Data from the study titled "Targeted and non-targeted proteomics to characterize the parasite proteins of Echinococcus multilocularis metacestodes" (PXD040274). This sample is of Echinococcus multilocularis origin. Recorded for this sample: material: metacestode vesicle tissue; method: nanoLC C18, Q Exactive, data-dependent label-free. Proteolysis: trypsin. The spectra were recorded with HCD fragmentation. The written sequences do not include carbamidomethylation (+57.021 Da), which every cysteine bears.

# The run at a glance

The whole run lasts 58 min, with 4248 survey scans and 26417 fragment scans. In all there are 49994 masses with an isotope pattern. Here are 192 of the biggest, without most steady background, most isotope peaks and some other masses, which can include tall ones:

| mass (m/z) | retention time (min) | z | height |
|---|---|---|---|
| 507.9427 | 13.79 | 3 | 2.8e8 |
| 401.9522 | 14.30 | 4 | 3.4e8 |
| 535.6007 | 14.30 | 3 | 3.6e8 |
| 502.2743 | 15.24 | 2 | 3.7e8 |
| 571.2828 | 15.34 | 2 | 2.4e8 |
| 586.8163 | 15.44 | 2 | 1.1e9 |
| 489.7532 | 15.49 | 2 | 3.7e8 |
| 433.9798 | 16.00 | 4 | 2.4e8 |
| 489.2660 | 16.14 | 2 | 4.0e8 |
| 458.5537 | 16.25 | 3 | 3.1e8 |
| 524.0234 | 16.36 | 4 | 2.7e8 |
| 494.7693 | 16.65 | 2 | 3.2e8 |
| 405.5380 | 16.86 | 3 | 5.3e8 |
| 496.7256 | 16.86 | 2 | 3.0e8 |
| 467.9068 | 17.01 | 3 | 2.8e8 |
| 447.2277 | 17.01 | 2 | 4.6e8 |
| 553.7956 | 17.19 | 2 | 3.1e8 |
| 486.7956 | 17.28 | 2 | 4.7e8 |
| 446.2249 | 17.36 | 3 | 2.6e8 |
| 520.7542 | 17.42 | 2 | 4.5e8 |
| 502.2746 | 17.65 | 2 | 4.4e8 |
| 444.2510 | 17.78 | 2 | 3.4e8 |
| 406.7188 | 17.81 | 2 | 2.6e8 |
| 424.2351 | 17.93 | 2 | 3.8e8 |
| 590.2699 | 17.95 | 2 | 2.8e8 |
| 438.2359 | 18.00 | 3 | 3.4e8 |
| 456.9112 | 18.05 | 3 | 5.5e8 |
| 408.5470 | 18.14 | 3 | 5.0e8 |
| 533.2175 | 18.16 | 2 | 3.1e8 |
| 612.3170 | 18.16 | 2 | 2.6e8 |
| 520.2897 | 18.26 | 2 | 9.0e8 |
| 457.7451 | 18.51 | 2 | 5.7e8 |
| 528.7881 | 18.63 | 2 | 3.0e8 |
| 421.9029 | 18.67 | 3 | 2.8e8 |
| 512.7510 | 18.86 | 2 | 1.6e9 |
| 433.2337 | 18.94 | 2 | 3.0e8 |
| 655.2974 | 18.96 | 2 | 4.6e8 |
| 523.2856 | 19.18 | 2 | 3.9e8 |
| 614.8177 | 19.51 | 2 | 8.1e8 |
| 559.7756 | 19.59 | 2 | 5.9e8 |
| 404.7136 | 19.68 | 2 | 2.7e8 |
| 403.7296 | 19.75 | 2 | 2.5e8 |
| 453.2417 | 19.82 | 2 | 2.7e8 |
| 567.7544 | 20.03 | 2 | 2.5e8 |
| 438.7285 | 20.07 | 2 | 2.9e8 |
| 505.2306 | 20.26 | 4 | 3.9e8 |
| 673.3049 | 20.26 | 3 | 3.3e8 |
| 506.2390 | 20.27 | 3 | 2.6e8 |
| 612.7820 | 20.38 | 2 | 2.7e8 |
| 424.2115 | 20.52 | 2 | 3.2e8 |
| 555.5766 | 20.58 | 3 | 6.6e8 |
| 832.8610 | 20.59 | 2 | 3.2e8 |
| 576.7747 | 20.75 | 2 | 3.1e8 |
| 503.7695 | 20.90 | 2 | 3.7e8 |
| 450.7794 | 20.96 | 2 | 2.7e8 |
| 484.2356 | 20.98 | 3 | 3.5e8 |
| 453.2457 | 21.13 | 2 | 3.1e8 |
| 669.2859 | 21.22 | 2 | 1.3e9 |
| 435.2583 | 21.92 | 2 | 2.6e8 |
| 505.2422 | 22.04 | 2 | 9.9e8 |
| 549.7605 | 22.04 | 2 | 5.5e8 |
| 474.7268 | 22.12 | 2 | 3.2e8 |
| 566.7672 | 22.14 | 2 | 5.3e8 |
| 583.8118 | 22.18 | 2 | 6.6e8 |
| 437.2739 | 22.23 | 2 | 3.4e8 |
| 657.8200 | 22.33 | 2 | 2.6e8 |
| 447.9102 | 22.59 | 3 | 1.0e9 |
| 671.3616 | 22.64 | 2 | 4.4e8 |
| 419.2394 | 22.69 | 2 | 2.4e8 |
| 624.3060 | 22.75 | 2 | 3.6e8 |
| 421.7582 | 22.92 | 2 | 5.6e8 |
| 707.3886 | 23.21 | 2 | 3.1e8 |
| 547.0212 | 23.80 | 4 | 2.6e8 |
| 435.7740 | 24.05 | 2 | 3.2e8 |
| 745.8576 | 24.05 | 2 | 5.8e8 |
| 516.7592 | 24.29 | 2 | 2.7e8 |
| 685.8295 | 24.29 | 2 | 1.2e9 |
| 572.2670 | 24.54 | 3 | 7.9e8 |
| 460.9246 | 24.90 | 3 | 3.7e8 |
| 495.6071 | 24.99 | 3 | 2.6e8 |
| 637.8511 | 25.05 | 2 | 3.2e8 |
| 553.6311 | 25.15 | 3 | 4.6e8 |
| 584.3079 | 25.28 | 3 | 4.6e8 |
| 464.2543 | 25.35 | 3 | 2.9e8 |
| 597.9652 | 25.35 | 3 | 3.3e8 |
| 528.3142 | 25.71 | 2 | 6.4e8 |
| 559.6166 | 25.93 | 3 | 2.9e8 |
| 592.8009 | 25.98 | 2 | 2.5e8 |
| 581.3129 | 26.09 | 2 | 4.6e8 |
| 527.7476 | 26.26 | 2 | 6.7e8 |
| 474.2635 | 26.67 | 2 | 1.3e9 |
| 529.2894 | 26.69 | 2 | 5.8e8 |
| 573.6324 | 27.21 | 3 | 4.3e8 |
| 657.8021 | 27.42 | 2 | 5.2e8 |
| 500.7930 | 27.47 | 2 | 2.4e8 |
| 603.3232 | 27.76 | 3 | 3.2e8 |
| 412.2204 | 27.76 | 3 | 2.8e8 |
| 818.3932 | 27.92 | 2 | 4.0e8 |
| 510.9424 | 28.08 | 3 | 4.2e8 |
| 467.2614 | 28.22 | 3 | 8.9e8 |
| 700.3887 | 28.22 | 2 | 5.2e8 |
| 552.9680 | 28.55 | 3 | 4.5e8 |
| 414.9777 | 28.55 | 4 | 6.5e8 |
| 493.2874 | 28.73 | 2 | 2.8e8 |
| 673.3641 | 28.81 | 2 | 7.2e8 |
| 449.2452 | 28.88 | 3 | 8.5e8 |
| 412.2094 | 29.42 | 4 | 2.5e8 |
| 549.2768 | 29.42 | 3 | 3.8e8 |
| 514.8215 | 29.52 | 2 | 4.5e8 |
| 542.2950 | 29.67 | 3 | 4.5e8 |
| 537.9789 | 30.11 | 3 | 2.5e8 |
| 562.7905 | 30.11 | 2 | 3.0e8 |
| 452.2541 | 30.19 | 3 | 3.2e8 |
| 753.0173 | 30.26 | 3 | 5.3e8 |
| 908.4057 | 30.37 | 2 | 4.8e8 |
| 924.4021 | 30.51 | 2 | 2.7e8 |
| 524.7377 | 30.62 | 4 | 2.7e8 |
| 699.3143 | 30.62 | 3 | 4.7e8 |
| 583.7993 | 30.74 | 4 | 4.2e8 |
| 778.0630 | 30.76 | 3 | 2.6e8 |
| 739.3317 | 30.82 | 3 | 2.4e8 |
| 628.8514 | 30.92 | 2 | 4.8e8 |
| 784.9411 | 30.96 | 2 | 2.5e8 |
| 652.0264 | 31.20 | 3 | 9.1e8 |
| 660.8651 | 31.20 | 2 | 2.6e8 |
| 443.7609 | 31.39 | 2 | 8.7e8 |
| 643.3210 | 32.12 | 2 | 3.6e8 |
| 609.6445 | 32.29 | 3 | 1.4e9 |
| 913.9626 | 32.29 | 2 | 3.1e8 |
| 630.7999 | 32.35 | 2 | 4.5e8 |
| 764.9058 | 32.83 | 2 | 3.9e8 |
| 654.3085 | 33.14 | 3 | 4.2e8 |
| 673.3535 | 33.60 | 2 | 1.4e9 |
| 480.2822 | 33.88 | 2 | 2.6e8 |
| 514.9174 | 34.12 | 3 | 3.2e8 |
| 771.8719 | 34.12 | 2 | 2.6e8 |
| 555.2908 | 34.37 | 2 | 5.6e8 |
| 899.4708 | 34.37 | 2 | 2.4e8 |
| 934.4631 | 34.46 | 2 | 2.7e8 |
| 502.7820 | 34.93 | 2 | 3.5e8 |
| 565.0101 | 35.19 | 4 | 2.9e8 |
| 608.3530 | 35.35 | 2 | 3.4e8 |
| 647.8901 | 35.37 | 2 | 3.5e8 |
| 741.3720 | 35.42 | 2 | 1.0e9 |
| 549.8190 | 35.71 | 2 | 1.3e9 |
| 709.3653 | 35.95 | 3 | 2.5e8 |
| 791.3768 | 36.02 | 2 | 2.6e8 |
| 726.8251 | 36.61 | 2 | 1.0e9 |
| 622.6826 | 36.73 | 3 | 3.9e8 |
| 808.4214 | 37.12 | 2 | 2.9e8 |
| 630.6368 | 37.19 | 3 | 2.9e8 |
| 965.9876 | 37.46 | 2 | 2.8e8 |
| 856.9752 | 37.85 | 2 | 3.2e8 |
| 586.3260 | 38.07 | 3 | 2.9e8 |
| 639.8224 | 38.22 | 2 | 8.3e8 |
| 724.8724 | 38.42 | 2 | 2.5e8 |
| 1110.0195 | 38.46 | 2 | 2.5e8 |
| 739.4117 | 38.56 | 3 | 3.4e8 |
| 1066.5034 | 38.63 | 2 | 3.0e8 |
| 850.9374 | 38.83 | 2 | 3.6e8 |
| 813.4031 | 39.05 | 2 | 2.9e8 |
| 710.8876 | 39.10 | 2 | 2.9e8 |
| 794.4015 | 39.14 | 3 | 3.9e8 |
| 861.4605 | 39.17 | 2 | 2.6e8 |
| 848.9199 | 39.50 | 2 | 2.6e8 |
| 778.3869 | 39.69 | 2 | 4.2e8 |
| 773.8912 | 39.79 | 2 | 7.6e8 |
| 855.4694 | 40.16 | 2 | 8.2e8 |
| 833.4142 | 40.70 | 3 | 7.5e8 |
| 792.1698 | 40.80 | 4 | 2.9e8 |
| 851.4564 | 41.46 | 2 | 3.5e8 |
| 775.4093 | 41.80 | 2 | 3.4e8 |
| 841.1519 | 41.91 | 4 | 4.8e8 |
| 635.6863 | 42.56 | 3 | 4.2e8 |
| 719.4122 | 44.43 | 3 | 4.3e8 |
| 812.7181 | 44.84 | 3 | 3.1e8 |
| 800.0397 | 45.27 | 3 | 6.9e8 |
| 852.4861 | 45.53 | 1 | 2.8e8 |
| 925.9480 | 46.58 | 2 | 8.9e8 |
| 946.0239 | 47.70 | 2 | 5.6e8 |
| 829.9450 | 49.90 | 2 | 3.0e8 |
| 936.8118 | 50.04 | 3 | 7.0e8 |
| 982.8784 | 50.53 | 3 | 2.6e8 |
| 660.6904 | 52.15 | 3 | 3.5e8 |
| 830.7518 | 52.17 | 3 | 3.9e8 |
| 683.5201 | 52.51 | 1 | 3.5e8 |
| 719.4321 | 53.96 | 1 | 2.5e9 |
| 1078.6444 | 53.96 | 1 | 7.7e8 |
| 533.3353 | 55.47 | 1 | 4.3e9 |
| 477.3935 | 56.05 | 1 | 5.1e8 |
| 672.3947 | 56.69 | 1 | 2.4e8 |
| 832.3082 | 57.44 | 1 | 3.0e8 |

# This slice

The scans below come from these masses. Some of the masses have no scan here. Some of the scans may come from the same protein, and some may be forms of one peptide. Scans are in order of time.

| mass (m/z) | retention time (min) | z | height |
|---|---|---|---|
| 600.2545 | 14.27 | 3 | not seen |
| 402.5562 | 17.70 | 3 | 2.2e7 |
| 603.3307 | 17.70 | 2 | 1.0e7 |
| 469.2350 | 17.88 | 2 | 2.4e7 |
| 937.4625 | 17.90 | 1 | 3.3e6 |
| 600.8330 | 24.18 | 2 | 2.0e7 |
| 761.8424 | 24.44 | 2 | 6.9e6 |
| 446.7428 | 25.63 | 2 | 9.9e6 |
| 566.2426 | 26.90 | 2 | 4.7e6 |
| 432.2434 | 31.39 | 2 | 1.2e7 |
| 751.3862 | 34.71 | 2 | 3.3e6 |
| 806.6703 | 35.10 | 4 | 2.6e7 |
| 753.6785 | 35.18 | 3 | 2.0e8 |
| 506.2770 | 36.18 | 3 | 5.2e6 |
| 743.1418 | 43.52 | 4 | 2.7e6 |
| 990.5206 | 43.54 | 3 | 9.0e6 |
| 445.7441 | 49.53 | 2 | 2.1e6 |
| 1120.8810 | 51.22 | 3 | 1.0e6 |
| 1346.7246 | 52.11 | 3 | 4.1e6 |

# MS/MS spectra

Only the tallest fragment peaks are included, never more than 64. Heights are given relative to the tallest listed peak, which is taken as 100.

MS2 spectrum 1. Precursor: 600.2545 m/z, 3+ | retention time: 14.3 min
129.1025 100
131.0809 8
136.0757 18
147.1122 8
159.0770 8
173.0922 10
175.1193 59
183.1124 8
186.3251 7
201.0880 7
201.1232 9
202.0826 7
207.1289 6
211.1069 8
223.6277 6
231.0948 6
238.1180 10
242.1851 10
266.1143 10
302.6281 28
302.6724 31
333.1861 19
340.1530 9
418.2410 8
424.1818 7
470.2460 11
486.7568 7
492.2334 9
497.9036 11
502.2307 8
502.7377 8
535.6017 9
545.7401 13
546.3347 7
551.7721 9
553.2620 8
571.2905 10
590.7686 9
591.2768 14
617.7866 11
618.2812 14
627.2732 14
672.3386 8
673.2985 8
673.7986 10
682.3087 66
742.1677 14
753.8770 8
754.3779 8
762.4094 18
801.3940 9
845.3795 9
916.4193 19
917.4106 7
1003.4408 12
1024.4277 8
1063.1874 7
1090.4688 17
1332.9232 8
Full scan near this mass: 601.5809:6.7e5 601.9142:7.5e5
Peak annotations: 175.1193 [y1 +R] | 333.1861 [y3 +GT] | 470.2460 [y4 +H] | 571.2905 [y5 +T] | 672.3386 [y6 +T] | 801.3940 [y7 +E] | 916.4193 [y8 +D] | 1003.4408 [y9 +S] | 502.2307 [y9++] | 1090.4688 [y10 +S] | 545.7401 [y10++] | 627.2732 [y11++ +Y] | 136.0757 [imm(Y)]
Call: GSNSAEYSSDETTHGTR
Certainty: near certain, 99%

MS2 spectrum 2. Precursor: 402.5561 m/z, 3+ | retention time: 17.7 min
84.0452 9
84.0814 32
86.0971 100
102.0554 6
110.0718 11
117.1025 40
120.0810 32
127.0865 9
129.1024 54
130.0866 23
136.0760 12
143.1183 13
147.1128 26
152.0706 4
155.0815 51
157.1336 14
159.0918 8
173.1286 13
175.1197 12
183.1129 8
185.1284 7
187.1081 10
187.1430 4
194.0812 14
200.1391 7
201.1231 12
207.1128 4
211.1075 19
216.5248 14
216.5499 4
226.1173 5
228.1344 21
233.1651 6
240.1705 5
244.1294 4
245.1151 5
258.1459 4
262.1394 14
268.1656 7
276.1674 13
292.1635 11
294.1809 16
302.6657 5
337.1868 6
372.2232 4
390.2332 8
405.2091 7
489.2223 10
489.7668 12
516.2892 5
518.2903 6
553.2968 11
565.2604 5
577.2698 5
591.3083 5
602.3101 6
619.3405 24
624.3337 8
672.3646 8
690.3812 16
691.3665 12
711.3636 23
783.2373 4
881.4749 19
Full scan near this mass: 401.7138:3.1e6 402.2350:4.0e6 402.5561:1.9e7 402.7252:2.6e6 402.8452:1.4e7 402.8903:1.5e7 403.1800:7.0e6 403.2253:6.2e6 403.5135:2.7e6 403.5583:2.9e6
Peak annotations: 147.1128 [y1 +K] | 262.1394 [y2 +D] | 390.2332 [y3 +K] | 553.2968 [y4 +Y] | 624.3337 [y5 +A] | 711.3636 [y6 +S] | 881.4749 [y8 +GI] | 489.7668 [y9++ +P] | 228.1344 [b2 +VQ] | 129.1024 [y1-H2O] | 130.0866 [y1-NH3] | 244.1294 [y2-H2O] | 245.1151 [y2-NH3] | 372.2232 [y3-H2O] | 187.1081 [y3-NH3++] | 211.1075 [b2-NH3] | 200.1391 [a2] | 258.1459 [internal GIS] | 268.1656 [internal PGI] | 84.0452 [imm(Q-NH3)] | 84.0814 [imm(K-NH3)] | 86.0971 [imm(L/I)] | 136.0760 [imm(Y)]
Call: VQPGISAYKDK
Certainty: near certain, 99%

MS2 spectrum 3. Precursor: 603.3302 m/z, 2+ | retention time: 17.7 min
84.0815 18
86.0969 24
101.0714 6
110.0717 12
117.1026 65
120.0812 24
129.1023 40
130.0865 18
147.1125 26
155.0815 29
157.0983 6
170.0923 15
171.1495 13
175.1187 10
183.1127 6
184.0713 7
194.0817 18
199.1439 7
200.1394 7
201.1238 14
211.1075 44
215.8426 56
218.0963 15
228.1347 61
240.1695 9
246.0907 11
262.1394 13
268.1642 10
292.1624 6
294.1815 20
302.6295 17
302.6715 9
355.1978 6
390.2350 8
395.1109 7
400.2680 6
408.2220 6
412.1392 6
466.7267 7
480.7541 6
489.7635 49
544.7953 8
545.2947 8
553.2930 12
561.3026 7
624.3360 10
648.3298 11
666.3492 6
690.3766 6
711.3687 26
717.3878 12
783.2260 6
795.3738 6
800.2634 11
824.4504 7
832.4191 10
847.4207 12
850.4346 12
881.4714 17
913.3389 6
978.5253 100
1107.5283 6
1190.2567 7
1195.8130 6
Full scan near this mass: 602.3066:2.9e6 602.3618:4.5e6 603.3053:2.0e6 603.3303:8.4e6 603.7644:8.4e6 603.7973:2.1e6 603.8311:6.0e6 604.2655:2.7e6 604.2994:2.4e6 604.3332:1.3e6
The same neutral mass as scan 2, at another charge and at about the same time. Recurring here: scan 2's y1, y2, y3, y4, y5, y6, y8 and y9++.
Peak annotations: 147.1125 [y1 +K] | 262.1394 [y2 +D] | 390.2350 [y3 +K] | 553.2930 [y4 +Y] | 624.3360 [y5 +A] | 711.3687 [y6 +S] | 824.4504 [y7 +I] | 881.4714 [y8 +G] | 978.5253 [y9 +P] | 489.7635 [y9++] | 228.1347 [b2 +VQ] | 129.1023 [y1-H2O] | 130.0865 [y1-NH3] | 480.7541 [y9-H2O++] | 544.7953 [y10-H2O++] | 211.1075 [b2-NH3] | 200.1394 [a2] | 155.0815 [internal PG] | 183.1127 [internal IS-H2O] | 201.1238 [internal IS] | 268.1642 [internal PGI] | 355.1978 [internal PGIS] | 84.0815 [imm(K-NH3)] | 86.0969 [imm(L/I)] | 101.0714 [imm(Q)] | 545.2947 [y10-H2O++ M+1]
Call: VQPGISAYKDK
Certainty: near certain, 99%

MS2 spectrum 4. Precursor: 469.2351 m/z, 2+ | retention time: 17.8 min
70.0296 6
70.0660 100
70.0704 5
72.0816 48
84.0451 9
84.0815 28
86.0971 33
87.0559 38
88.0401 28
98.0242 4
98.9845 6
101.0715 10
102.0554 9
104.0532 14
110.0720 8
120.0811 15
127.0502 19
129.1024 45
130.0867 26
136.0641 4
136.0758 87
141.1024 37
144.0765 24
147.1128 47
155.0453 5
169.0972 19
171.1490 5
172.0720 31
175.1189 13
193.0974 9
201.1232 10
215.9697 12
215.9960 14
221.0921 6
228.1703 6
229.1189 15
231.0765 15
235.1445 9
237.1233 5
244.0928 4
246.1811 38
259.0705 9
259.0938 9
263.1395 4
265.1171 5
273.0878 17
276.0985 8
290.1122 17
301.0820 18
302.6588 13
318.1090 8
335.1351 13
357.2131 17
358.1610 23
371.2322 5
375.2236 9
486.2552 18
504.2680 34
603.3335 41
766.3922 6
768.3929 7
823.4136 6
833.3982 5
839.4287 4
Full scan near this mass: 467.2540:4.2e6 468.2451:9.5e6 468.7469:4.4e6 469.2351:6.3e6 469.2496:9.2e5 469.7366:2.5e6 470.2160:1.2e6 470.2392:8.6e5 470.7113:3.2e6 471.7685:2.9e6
Peak annotations: 147.1128 [y1 +K] | 246.1811 [y2 +V] | 375.2236 [y3 +E] | 504.2680 [y4 +E] | 603.3335 [y5 +V] | 766.3922 [y6 +Y] | 823.4136 [y7 +G] | 172.0720 [b2 +NG] | 335.1351 [b3 +Y] | 129.1024 [y1-H2O] | 130.0867 [y1-NH3] | 228.1703 [y2-H2O] | 357.2131 [y3-H2O] | 486.2552 [y4-H2O] | 155.0453 [b2-NH3] | 318.1090 [b3-NH3] | 87.0559 [a1] | 144.0765 [a2] | 193.0974 [internal GY-CO] | 201.1232 [internal VE-CO] | 221.0921 [internal GY] | 229.1189 [internal VE] | 235.1445 [internal YV-CO] | 259.0938 [internal EE] | 263.1395 [internal YV] | 358.1610 [internal VEE] | 72.0816 [imm(V)] | 84.0451 [imm(E-H2O)] | 84.0815 [imm(K-NH3)] | 102.0554 [imm(E)] | 136.0758 [imm(Y)]
Call: NGYVEEVK
Certainty: near certain, 99%

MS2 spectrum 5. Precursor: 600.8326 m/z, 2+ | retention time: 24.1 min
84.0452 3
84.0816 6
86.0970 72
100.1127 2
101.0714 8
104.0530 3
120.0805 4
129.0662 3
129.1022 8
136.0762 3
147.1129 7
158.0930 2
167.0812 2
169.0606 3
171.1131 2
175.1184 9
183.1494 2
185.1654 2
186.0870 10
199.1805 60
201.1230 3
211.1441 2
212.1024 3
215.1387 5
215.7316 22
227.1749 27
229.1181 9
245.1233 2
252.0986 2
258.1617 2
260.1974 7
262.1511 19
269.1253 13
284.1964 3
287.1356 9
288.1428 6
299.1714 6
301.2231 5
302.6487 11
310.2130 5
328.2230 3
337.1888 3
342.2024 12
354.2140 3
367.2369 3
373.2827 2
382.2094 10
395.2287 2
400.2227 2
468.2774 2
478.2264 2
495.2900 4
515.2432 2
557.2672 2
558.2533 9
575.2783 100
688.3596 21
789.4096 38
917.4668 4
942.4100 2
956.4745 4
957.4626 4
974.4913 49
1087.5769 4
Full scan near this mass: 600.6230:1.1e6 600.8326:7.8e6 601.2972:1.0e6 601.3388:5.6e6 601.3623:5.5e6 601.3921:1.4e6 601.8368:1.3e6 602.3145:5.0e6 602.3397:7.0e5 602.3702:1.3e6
Peak annotations: 175.1184 [y1 +R] | 262.1511 [y2 +S] | 478.2264 [y4 +SE] | 575.2783 [y5 +P] | 288.1428 [y5++] | 688.3596 [y6 +I] | 789.4096 [y7 +T] | 917.4668 [y8 +Q] | 974.4913 [y9 +G] | 1087.5769 [y10 +L] | 227.1749 [b2 +LL] | 284.1964 [b3 +G] | 158.0930 [y1-NH3] | 245.1233 [y2-NH3] | 557.2672 [y5-H2O] | 558.2533 [y5-NH3] | 956.4745 [y9-H2O] | 957.4626 [y9-NH3] | 395.2287 [b4-NH3] | 495.2900 [b5-H2O] | 199.1805 [a2] | 171.1131 [internal LG] | 183.1494 [internal IP-CO] | 186.0870 [internal GQ] | 211.1441 [internal IP] | 215.1387 [internal TI] | 269.1253 [internal GQT-H2O] | 287.1356 [internal GQT] | 299.1714 [internal LGQ] | 84.0452 [imm(E-H2O)] | 86.0970 [imm(L/I)] | 101.0714 [imm(Q)]
Call: LLGQTIPSESR
Certainty: near certain, 99%

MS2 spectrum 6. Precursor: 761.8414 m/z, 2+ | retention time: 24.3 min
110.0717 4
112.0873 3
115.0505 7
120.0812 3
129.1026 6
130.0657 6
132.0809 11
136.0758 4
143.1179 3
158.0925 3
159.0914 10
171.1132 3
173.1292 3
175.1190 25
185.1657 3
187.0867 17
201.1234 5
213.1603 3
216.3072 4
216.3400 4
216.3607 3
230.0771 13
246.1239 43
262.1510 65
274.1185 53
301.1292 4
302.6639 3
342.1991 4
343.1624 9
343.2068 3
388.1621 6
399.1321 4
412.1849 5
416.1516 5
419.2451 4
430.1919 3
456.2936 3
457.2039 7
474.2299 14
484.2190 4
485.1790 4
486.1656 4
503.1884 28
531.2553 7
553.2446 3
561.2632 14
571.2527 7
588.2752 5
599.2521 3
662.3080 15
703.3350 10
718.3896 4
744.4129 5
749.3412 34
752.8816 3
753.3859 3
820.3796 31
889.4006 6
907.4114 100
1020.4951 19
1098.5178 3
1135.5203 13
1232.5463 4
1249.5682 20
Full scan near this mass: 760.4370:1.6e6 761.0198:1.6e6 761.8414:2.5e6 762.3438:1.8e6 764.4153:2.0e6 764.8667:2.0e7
Peak annotations: 175.1190 [y1 +R] | 262.1510 [y2 +S] | 474.2299 [y4 +PD] | 561.2632 [y5 +S] | 662.3080 [y6 +T] | 749.3412 [y7 +S] | 820.3796 [y8 +A] | 907.4114 [y9 +S] | 1020.4951 [y10 +I] | 1135.5203 [y11 +D] | 1249.5682 [y12 +N] | 274.1185 [b2 +SW] | 388.1621 [b3 +N] | 503.1884 [b4 +D] | 158.0925 [y1-NH3] | 457.2039 [y4-NH3] | 889.4006 [y9-H2O] | 1232.5463 [y12-NH3] | 485.1790 [b4-H2O] | 486.1656 [b4-NH3] | 599.2521 [b5-NH3] | 246.1239 [a2] | 173.1292 [internal IS-CO] | 201.1234 [internal IS] | 230.0771 [internal ND] | 301.1292 [internal WN] | 343.1624 [internal NDI] | 430.1919 [internal NDIS] | 112.0873 [imm(R-NH3)] | 159.0914 [imm(W)]
Call: SWNDISASTSPDSR
Certainty: near certain, 99%

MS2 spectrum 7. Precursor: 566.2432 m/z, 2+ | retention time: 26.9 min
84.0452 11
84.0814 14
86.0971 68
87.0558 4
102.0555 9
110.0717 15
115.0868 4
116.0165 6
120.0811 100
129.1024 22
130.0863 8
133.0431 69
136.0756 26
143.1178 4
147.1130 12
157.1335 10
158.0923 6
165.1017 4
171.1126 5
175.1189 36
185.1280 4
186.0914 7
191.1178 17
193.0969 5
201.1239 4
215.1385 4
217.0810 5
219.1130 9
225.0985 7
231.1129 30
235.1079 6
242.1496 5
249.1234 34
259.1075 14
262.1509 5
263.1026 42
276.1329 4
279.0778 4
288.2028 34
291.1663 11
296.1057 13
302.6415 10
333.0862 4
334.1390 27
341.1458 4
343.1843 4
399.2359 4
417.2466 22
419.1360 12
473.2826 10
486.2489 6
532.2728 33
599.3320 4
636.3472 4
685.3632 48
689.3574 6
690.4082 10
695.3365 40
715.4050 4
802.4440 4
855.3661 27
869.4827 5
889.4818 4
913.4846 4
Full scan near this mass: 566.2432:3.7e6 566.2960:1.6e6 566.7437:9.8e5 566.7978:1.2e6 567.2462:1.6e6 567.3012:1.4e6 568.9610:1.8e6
Peak annotations: 175.1189 [y1 +R] | 288.2028 [y2 +I] | 417.2466 [y3 +E] | 532.2728 [y4 +D] | 695.3365 [y5 +Y] | 855.3661 [y6 +C] | 158.0923 [y1-NH3] | 399.2359 [y3-H2O] | 259.1075 [b2-H2O] | 419.1360 [b3-H2O] | 102.0555 [a1] | 249.1234 [a2] | 84.0452 [imm(E-H2O)] | 86.0971 [imm(L/I)] | 120.0811 [imm(F)] | 133.0431 [imm(C(cam))] | 136.0756 [imm(Y)]
Call: EFCYDEIR
Certainty: near certain, 99%

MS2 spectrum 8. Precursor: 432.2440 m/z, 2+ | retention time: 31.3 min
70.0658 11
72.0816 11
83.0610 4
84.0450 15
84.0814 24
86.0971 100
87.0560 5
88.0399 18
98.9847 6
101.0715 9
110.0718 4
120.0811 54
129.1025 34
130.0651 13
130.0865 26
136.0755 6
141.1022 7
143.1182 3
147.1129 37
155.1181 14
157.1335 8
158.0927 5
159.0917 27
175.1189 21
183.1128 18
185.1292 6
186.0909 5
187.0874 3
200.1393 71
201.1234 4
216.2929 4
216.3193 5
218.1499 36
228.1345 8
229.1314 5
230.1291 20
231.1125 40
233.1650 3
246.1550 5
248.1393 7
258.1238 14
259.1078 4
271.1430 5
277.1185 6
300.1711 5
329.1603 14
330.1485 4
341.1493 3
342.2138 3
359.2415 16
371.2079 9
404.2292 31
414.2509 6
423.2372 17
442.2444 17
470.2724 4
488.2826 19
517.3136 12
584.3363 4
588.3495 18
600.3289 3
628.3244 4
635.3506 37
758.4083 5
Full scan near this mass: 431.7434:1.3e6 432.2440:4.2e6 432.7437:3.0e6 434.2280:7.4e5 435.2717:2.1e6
Peak annotations: 147.1129 [y1 +K] | 218.1499 [y2 +A] | 404.2292 [y3 +W] | 517.3136 [y4 +L] | 588.3495 [y5 +A] | 129.1025 [y1-H2O] | 130.0865 [y1-NH3] | 200.1393 [y2-H2O] | 201.1234 [y2-NH3] | 258.1238 [b2-H2O] | 259.1078 [b2-NH3] | 329.1603 [b3-H2O] | 330.1485 [b3-NH3] | 442.2444 [b4-H2O] | 628.3244 [b5-H2O] | 101.0715 [a1] | 248.1393 [a2] | 423.2372 [precursor-H2O++] | 157.1335 [internal AL-CO] | 185.1292 [internal AL] | 300.1711 [internal LW] | 371.2079 [internal ALW] | 84.0450 [imm(Q-NH3)] | 84.0814 [imm(K-NH3)] | 86.0971 [imm(L/I)] | 120.0811 [imm(F)] | 159.0917 [imm(W)]
Call: QFALWAK
Certainty: near certain, 99%

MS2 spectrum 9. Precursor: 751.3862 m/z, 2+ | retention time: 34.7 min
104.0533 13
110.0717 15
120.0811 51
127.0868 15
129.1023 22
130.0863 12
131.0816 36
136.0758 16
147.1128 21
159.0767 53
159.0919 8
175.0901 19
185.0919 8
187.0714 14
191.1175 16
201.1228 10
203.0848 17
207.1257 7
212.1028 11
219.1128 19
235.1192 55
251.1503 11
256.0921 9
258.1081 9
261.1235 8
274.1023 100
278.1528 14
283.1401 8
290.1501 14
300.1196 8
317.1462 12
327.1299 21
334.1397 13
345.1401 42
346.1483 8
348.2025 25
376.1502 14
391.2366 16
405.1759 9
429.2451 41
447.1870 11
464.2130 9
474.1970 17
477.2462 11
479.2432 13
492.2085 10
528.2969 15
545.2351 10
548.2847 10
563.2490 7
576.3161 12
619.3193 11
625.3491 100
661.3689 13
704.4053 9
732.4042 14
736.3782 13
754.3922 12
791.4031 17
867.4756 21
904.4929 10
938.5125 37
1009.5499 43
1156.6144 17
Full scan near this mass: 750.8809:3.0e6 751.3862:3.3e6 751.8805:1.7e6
Peak annotations: 147.1128 [y1 +K] | 278.1528 [y2 +M] | 391.2366 [y3 +I] | 528.2969 [y4 +H] | 625.3491 [y5 +P] | 754.3922 [y6 +E] | 867.4756 [y7 +L] | 938.5125 [y8 +A] | 1009.5499 [y9 +A] | 1156.6144 [y10 +F] | 159.0767 [b2 +SA] | 274.1023 [b3 +D] | 345.1401 [b4 +A] | 492.2085 [b5 +F] | 563.2490 [b6 +A] | 129.1023 [y1-H2O] | 130.0863 [y1-NH3] | 261.1235 [y2-NH3] | 736.3782 [y6-H2O] | 256.0921 [b3-H2O] | 327.1299 [b4-H2O] | 474.1970 [b5-H2O] | 545.2351 [b6-H2O] | 131.0816 [a2] | 317.1462 [a4] | 464.2130 [a5] | 187.0714 [internal AD] | 191.1175 [internal AF-CO] | 207.1257 [internal PH-CO] | 219.1128 [internal AF] | 235.1192 [internal PH] | 251.1503 [internal HI] | 258.1081 [internal ADA] | 290.1501 [internal AFA] | 334.1397 [internal DAF] | 348.2025 [internal PHI] | 405.1759 [internal ADAF] | 477.2462 [internal LEPH] | 479.2432 [internal PHIM] | 104.0533 [imm(M)] | 110.0717 [imm(H)] | 120.0811 [imm(F)]
Call: SADAFAALEPHIMK via the M+1 peak
Certainty: very likely, 90%

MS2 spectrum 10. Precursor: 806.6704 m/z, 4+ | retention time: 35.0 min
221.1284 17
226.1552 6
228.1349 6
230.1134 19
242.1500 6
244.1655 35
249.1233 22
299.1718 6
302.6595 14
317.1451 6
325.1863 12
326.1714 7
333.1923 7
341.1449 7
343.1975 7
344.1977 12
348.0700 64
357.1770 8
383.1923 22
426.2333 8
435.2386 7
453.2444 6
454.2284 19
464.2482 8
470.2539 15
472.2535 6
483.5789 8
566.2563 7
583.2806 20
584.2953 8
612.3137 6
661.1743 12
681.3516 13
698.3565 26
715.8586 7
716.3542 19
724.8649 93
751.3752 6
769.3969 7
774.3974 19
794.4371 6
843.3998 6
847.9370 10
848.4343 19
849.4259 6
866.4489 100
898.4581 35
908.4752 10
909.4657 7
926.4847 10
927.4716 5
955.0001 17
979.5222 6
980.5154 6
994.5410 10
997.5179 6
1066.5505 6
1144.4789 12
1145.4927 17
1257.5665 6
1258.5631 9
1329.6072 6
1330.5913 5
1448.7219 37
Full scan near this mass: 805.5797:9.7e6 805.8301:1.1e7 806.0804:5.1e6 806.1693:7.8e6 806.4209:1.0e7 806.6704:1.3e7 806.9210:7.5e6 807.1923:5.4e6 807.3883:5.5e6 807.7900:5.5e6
Peak annotations: 464.2482 [y4] | 698.3565 [y6 +PH] | 769.3969 [y7 +A] | 866.4489 [y8 +P] | 994.5410 [y9 +K] | 1448.7219 [y13] | 724.8649 [y13++] | 483.5789 [y13+++] | 774.3974 [y14++ +V] | 847.9370 [y15++ +F] | 898.4581 [y16++ +T] | 955.0001 [y17++ +I] | 230.1134 [b2 +QT] | 343.1975 [b3 +I] | 926.4847 [b10] | 848.4343 [y8-H2O] | 849.4259 [y8-NH3] | 715.8586 [y13-H2O++] | 716.3542 [y13-NH3++] | 325.1863 [b3-H2O] | 326.1714 [b3-NH3] | 383.1923 [b4-NH3] | 453.2444 [b5-H2O] | 454.2284 [b5-NH3] | 681.3516 [b7-H2O] | 794.4371 [b8-H2O] | 908.4752 [b10-H2O] | 909.4657 [b10-NH3] | 979.5222 [b11-H2O] | 1066.5505 [b12-H2O] | 221.1284 [internal TF-CO] | 226.1552 [internal KP] | 228.1349 [internal LGG] | 242.1500 [internal QI] | 249.1233 [internal TF] | 299.1718 [internal LGGA] | 317.1451 [internal STQ] | 341.1449 [internal PEN] | 344.1977 [internal FVP] | 357.1770 [internal GALD] | 583.2806 [internal PENNK]
Call: QTIGALDLGGASTQITFVPENNKPAPHTSTR via the M+2 peak
Certainty: very likely, 90%

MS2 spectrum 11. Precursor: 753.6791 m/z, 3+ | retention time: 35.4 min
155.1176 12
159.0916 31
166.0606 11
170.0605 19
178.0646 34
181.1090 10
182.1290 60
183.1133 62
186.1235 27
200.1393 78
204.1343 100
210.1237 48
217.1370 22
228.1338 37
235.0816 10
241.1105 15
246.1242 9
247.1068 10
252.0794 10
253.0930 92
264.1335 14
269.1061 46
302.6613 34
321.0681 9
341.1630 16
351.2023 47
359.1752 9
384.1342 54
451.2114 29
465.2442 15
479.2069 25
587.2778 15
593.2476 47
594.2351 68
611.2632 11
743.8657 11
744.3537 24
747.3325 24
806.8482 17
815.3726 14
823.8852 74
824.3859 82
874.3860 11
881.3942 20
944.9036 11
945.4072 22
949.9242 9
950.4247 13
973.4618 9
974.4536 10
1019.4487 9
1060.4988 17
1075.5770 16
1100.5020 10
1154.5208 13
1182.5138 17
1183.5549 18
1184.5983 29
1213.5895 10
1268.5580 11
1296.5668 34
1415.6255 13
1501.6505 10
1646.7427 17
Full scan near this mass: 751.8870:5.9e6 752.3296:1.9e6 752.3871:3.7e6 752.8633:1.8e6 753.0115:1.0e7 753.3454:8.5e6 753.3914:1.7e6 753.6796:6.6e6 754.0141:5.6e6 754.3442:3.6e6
Peak annotations: none
Call: none found

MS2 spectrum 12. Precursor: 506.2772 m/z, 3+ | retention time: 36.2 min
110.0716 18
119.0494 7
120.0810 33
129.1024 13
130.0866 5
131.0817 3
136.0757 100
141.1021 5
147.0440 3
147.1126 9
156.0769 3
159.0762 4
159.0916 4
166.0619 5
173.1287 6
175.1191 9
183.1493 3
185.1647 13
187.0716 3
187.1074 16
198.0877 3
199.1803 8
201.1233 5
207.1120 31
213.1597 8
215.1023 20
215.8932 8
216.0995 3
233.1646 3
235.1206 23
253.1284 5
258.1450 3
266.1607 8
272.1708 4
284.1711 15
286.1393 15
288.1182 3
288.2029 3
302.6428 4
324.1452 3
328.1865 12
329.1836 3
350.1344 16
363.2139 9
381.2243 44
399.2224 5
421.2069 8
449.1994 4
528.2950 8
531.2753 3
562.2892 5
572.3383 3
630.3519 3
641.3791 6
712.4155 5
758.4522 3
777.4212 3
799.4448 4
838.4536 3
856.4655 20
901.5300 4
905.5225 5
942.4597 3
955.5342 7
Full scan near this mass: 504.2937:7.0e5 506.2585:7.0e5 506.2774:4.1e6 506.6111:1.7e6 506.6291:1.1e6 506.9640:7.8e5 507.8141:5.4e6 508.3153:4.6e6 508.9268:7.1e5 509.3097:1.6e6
Peak annotations: 147.1126 [y1 +K] | 284.1711 [y2 +H] | 381.2243 [y3 +P] | 528.2950 [y4 +F] | 641.3791 [y5 +L] | 712.4155 [y6 +A] | 799.4448 [y7 +S] | 856.4655 [y8 +G] | 955.5342 [y9 +V] | 350.1344 [b3 +YAD] | 449.1994 [b4 +V] | 562.2892 [b5 +L] | 129.1024 [y1-H2O] | 130.0866 [y1-NH3] | 266.1607 [y2-H2O] | 363.2139 [y3-H2O] | 838.4536 [y8-H2O] | 207.1120 [a2] | 421.2069 [a4] | 131.0817 [internal SA-CO] | 159.0762 [internal SA] | 185.1647 [internal VL-CO] | 187.0716 [internal AD] | 187.1074 [internal DV-CO] | 198.0877 [internal GSA-H2O] | 213.1597 [internal VL] | 215.1023 [internal DV] | 216.0995 [internal GSA] | 235.1206 [internal PH] | 286.1393 [internal ADV] | 328.1865 [internal DVL] | 329.1836 [internal GSAL] | 399.2224 [internal ADVL] | 110.0716 [imm(H)] | 120.0810 [imm(F)] | 136.0757 [imm(Y)]
Call: YADVLVGSALFPHK
Certainty: near certain, 99%

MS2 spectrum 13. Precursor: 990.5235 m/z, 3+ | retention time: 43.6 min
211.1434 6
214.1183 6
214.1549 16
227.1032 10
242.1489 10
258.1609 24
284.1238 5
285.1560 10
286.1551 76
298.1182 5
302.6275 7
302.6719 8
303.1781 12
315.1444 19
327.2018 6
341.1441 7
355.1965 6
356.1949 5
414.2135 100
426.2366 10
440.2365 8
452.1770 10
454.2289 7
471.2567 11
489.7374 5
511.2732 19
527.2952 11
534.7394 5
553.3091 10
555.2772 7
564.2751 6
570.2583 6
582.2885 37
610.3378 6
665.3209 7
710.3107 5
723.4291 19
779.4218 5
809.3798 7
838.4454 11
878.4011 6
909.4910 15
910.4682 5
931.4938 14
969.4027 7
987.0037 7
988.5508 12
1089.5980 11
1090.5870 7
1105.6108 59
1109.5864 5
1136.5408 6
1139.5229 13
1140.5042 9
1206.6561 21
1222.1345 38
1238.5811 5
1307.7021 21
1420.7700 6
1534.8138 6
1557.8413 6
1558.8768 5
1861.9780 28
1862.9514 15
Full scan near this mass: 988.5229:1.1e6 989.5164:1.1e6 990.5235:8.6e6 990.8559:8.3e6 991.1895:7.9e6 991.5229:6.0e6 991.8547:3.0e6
Peak annotations: 303.1781 [y2 +QR] | 440.2365 [y3 +H] | 511.2732 [y4 +A] | 610.3378 [y5 +V] | 723.4291 [y6 +L] | 838.4454 [y7 +D] | 909.4910 [y8 +A] | 1105.6108 [y10 +PV] | 553.3091 [y10++] | 1206.6561 [y11 +T] | 1307.7021 [y12 +T] | 1534.8138 [y14 +NL] | 1861.9780 [y17 +PET] | 931.4938 [y17++] | 1222.1345 [y23++] | 286.1551 [b2 +VW] | 414.2135 [b3 +Q] | 527.2952 [b4 +I] | 987.0037 [y18-NH3++] | 258.1609 [a2] | 211.1434 [internal IP] | 214.1549 [internal QI-CO] | 227.1032 [internal PE] | 242.1489 [internal QI] | 284.1238 [internal PEG] | 315.1444 [internal WQ] | 341.1441 [internal PEGG] | 356.1949 [internal GGLQ] | 454.2289 [internal PEGGL] | 555.2772 [internal PETNL] | 582.2885 [internal PEGGLQ]
Call: VWQIPEGGLQPETNLTTPVADLVAHQR
Certainty: near certain, 99%

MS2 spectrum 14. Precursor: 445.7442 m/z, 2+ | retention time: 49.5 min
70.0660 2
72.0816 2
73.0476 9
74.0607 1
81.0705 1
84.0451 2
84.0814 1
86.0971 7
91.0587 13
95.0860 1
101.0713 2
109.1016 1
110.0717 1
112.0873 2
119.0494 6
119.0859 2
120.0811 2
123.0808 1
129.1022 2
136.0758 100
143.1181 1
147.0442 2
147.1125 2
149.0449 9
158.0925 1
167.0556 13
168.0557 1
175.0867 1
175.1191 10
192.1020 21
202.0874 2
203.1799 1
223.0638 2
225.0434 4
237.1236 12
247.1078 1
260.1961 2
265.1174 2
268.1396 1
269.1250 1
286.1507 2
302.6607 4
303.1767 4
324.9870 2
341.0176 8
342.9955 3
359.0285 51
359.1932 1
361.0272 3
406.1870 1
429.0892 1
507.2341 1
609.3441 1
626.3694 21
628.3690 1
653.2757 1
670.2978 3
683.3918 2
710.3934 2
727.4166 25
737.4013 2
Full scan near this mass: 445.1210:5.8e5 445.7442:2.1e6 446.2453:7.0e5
Peak annotations: none
Call: unassigned

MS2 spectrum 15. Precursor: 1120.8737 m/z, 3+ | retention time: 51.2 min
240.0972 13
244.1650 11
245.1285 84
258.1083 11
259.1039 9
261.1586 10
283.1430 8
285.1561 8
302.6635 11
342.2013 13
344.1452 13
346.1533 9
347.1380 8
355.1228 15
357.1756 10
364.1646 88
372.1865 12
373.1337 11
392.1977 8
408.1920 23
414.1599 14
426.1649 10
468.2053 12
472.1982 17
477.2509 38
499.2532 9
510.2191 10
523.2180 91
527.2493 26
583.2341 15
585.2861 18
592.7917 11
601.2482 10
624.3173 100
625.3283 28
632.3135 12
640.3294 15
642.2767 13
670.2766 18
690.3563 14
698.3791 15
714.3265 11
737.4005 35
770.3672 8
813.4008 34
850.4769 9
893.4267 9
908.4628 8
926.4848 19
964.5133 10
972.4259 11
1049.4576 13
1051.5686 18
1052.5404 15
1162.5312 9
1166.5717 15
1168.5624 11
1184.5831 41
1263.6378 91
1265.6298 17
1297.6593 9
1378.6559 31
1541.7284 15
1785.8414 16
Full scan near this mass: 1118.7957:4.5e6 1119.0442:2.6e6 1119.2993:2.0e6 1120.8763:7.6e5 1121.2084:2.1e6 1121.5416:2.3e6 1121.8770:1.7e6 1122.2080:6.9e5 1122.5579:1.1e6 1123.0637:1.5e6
Peak annotations: 364.1646 [y3 +CGK] | 477.2509 [y4 +L] | 624.3173 [y5 +F] | 737.4005 [y6 +I] | 850.4769 [y7 +L] | 964.5133 [y8 +N] | 1051.5686 [y9 +S] | 1166.5717 [y10 +D] | 1263.6378 [y11 +P] | 632.3135 [y11++] | 1378.6559 [y12 +D] | 1541.7284 [y13 +Y] | 1785.8414 [y15 +PF] | 893.4267 [y15++] | 342.2013 [b3 +LVE] | 585.2861 [b5 +QD] | 698.3791 [b6 +L] | 813.4008 [b7 +D] | 926.4848 [b8 +I] | 1184.5831 [b11 +SNG] | 1297.6593 [b12 +I] | 346.1533 [y3-H2O] | 347.1380 [y3-NH3] | 1265.6298 [y22-H2O++] | 908.4628 [b8-H2O] | 240.0972 [internal EQ-H2O] | 245.1285 [internal FP] | 258.1083 [internal EQ] | 259.1039 [internal SNG] | 261.1586 [internal IF] | 285.1561 [internal NGI] | 344.1452 [internal DLD] | 355.1228 [internal EQD-H2O] | 357.1756 [internal VEQ] | 372.1865 [internal ISNG] | 373.1337 [internal EQD] | 392.1977 [internal IMF] | 408.1920 [internal PFY] | 414.1599 [internal PDSN] | 426.1649 [internal FYD] | 523.2180 [internal PFYD] | 640.3294 [internal PDSNLI]
Call: LVEQDLDISNGIMFPFYDPDSNLIFLCGK
Certainty: near certain, 99%

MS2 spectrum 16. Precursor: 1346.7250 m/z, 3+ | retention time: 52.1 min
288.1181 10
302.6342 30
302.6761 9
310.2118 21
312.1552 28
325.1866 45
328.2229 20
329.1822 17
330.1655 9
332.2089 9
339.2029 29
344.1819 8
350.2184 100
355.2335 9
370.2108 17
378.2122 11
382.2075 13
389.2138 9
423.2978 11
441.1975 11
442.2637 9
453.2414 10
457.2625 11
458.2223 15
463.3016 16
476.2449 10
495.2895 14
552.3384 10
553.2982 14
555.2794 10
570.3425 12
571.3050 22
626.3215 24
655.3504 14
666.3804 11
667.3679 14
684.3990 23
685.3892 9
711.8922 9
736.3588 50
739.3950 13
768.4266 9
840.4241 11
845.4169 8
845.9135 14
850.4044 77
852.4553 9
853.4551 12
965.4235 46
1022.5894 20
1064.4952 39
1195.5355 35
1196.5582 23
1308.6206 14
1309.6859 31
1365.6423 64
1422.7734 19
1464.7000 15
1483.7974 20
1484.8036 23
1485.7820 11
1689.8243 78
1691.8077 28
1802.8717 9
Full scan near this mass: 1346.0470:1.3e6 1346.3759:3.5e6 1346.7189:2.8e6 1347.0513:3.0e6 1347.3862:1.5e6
Peak annotations: 389.2138 [y3 +DVR] | 476.2449 [y4 +S] | 736.3588 [y6 +PY] | 850.4044 [y7 +N] | 965.4235 [y8 +D] | 1064.4952 [y9 +V] | 1195.5355 [y10 +M] | 1308.6206 [y11 +L] | 1365.6423 [y12 +G] | 1464.7000 [y13 +V] | 1689.8243 [y15 +PQ] | 845.4169 [y15++] | 328.2229 [b3 +LLT] | 570.3425 [b5 +LE] | 684.3990 [b6 +N] | 1022.5894 [b9 +PLQ] | 1309.6859 [b12 +SEA] | 1422.7734 [b13 +I] | 310.2118 [b3-H2O] | 423.2978 [b4-H2O] | 552.3384 [b5-H2O] | 666.3804 [b6-H2O] | 667.3679 [b6-NH3] | 288.1181 [internal SEA] | 312.1552 [internal IES-H2O] | 325.1866 [internal NPL] | 329.1822 [internal LQS] | 330.1655 [internal IES] | 339.2029 [internal PLQ] | 344.1819 [internal TLE] | 355.2335 [internal LQL] | 382.2075 [internal PQVG] | 442.2637 [internal SLQL] | 453.2414 [internal NPLQ] | 457.2625 [internal LTLE] | 458.2223 [internal TLEN] | 495.2895 [internal PQVGL] | 555.2794 [internal PLQSE] | 845.9135 [y15++ M+1]
Call: LLTLENPLQSEAIIESLQLQLPQVGLMVDNPYSDVR via the M+2 peak
Certainty: very likely, 85%
Lower-ranked matches: anything else (long shot, 15%)

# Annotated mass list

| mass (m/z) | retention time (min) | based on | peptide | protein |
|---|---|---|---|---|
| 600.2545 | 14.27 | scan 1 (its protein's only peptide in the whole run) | GSNSAEYSSDETTHGTR | Small ribosomal subunit protein mS31 (A0A068Y1V1) (rests on one peptide) |
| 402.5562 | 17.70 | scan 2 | VQPGISAYKDK | Ectonucleoside triphosphate diphosphohydrolase (A0A068YEN9) |
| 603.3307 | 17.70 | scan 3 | VQPGISAYKDK | Ectonucleoside triphosphate diphosphohydrolase (A0A068YEN9) |
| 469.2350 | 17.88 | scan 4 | NGYVEEVK | Ectonucleoside triphosphate diphosphohydrolase (A0A068YEN9) |
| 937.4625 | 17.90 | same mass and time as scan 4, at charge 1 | NGYVEEVK | Ectonucleoside triphosphate diphosphohydrolase (A0A068YEN9) |
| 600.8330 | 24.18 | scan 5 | LLGQTIPSESR | Ectonucleoside triphosphate diphosphohydrolase (A0A068YEN9) |
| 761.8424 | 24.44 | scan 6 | SWNDISASTSPDSR | Ectonucleoside triphosphate diphosphohydrolase (A0A068YEN9) |
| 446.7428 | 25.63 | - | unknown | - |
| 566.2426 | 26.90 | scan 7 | EFCYDEIR | Coronin (A0A087W2Q2) |
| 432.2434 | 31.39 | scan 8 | QFALWAK | Coronin (A0A087W2Q2) |
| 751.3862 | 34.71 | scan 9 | SADAFAALEPHIMK via the M+1 peak | Ectonucleoside triphosphate diphosphohydrolase (A0A068YEN9) |
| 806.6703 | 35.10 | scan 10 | QTIGALDLGGASTQITFVPENNKPAPHTSTR via the M+2 peak | Ectonucleoside triphosphate diphosphohydrolase (A0A068YEN9) |
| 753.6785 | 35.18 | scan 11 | unknown | - |
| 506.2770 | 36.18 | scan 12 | YADVLVGSALFPHK | Ectonucleoside triphosphate diphosphohydrolase (A0A068YEN9) |
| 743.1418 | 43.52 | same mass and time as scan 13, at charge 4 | VWQIPEGGLQPETNLTTPVADLVAHQR | Coronin (A0A087W2Q2) |
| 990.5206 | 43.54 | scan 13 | VWQIPEGGLQPETNLTTPVADLVAHQR | Coronin (A0A087W2Q2) |
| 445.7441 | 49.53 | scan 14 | unknown | - |
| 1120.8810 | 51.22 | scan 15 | LVEQDLDISNGIMFPFYDPDSNLIFLCGK | Coronin (A0A087W2Q2) |
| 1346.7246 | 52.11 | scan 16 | LLTLENPLQSEAIIESLQLQLPQVGLMVDNPYSDVR via the M+2 peak | Ectonucleoside triphosphate diphosphohydrolase (A0A068YEN9) |

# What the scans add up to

- Scans 2, 3, 4, 5, 6, 9, 10, 12 and 16: 8 peptides of Ectonucleoside triphosphate diphosphohydrolase (EmuJ_000828350, A0A068YEN9). These scans cover residues 72-79, 83-118, 133-168, 202-232, 299-312 and 399-412 of its 507 residues.
- Scans 7, 8, 13 and 15: 4 peptides of Coronin (EmuJ_000258300, A0A087W2Q2). These scans cover residues 43-50, 129-155, 265-271 and 278-306 of its 525 residues.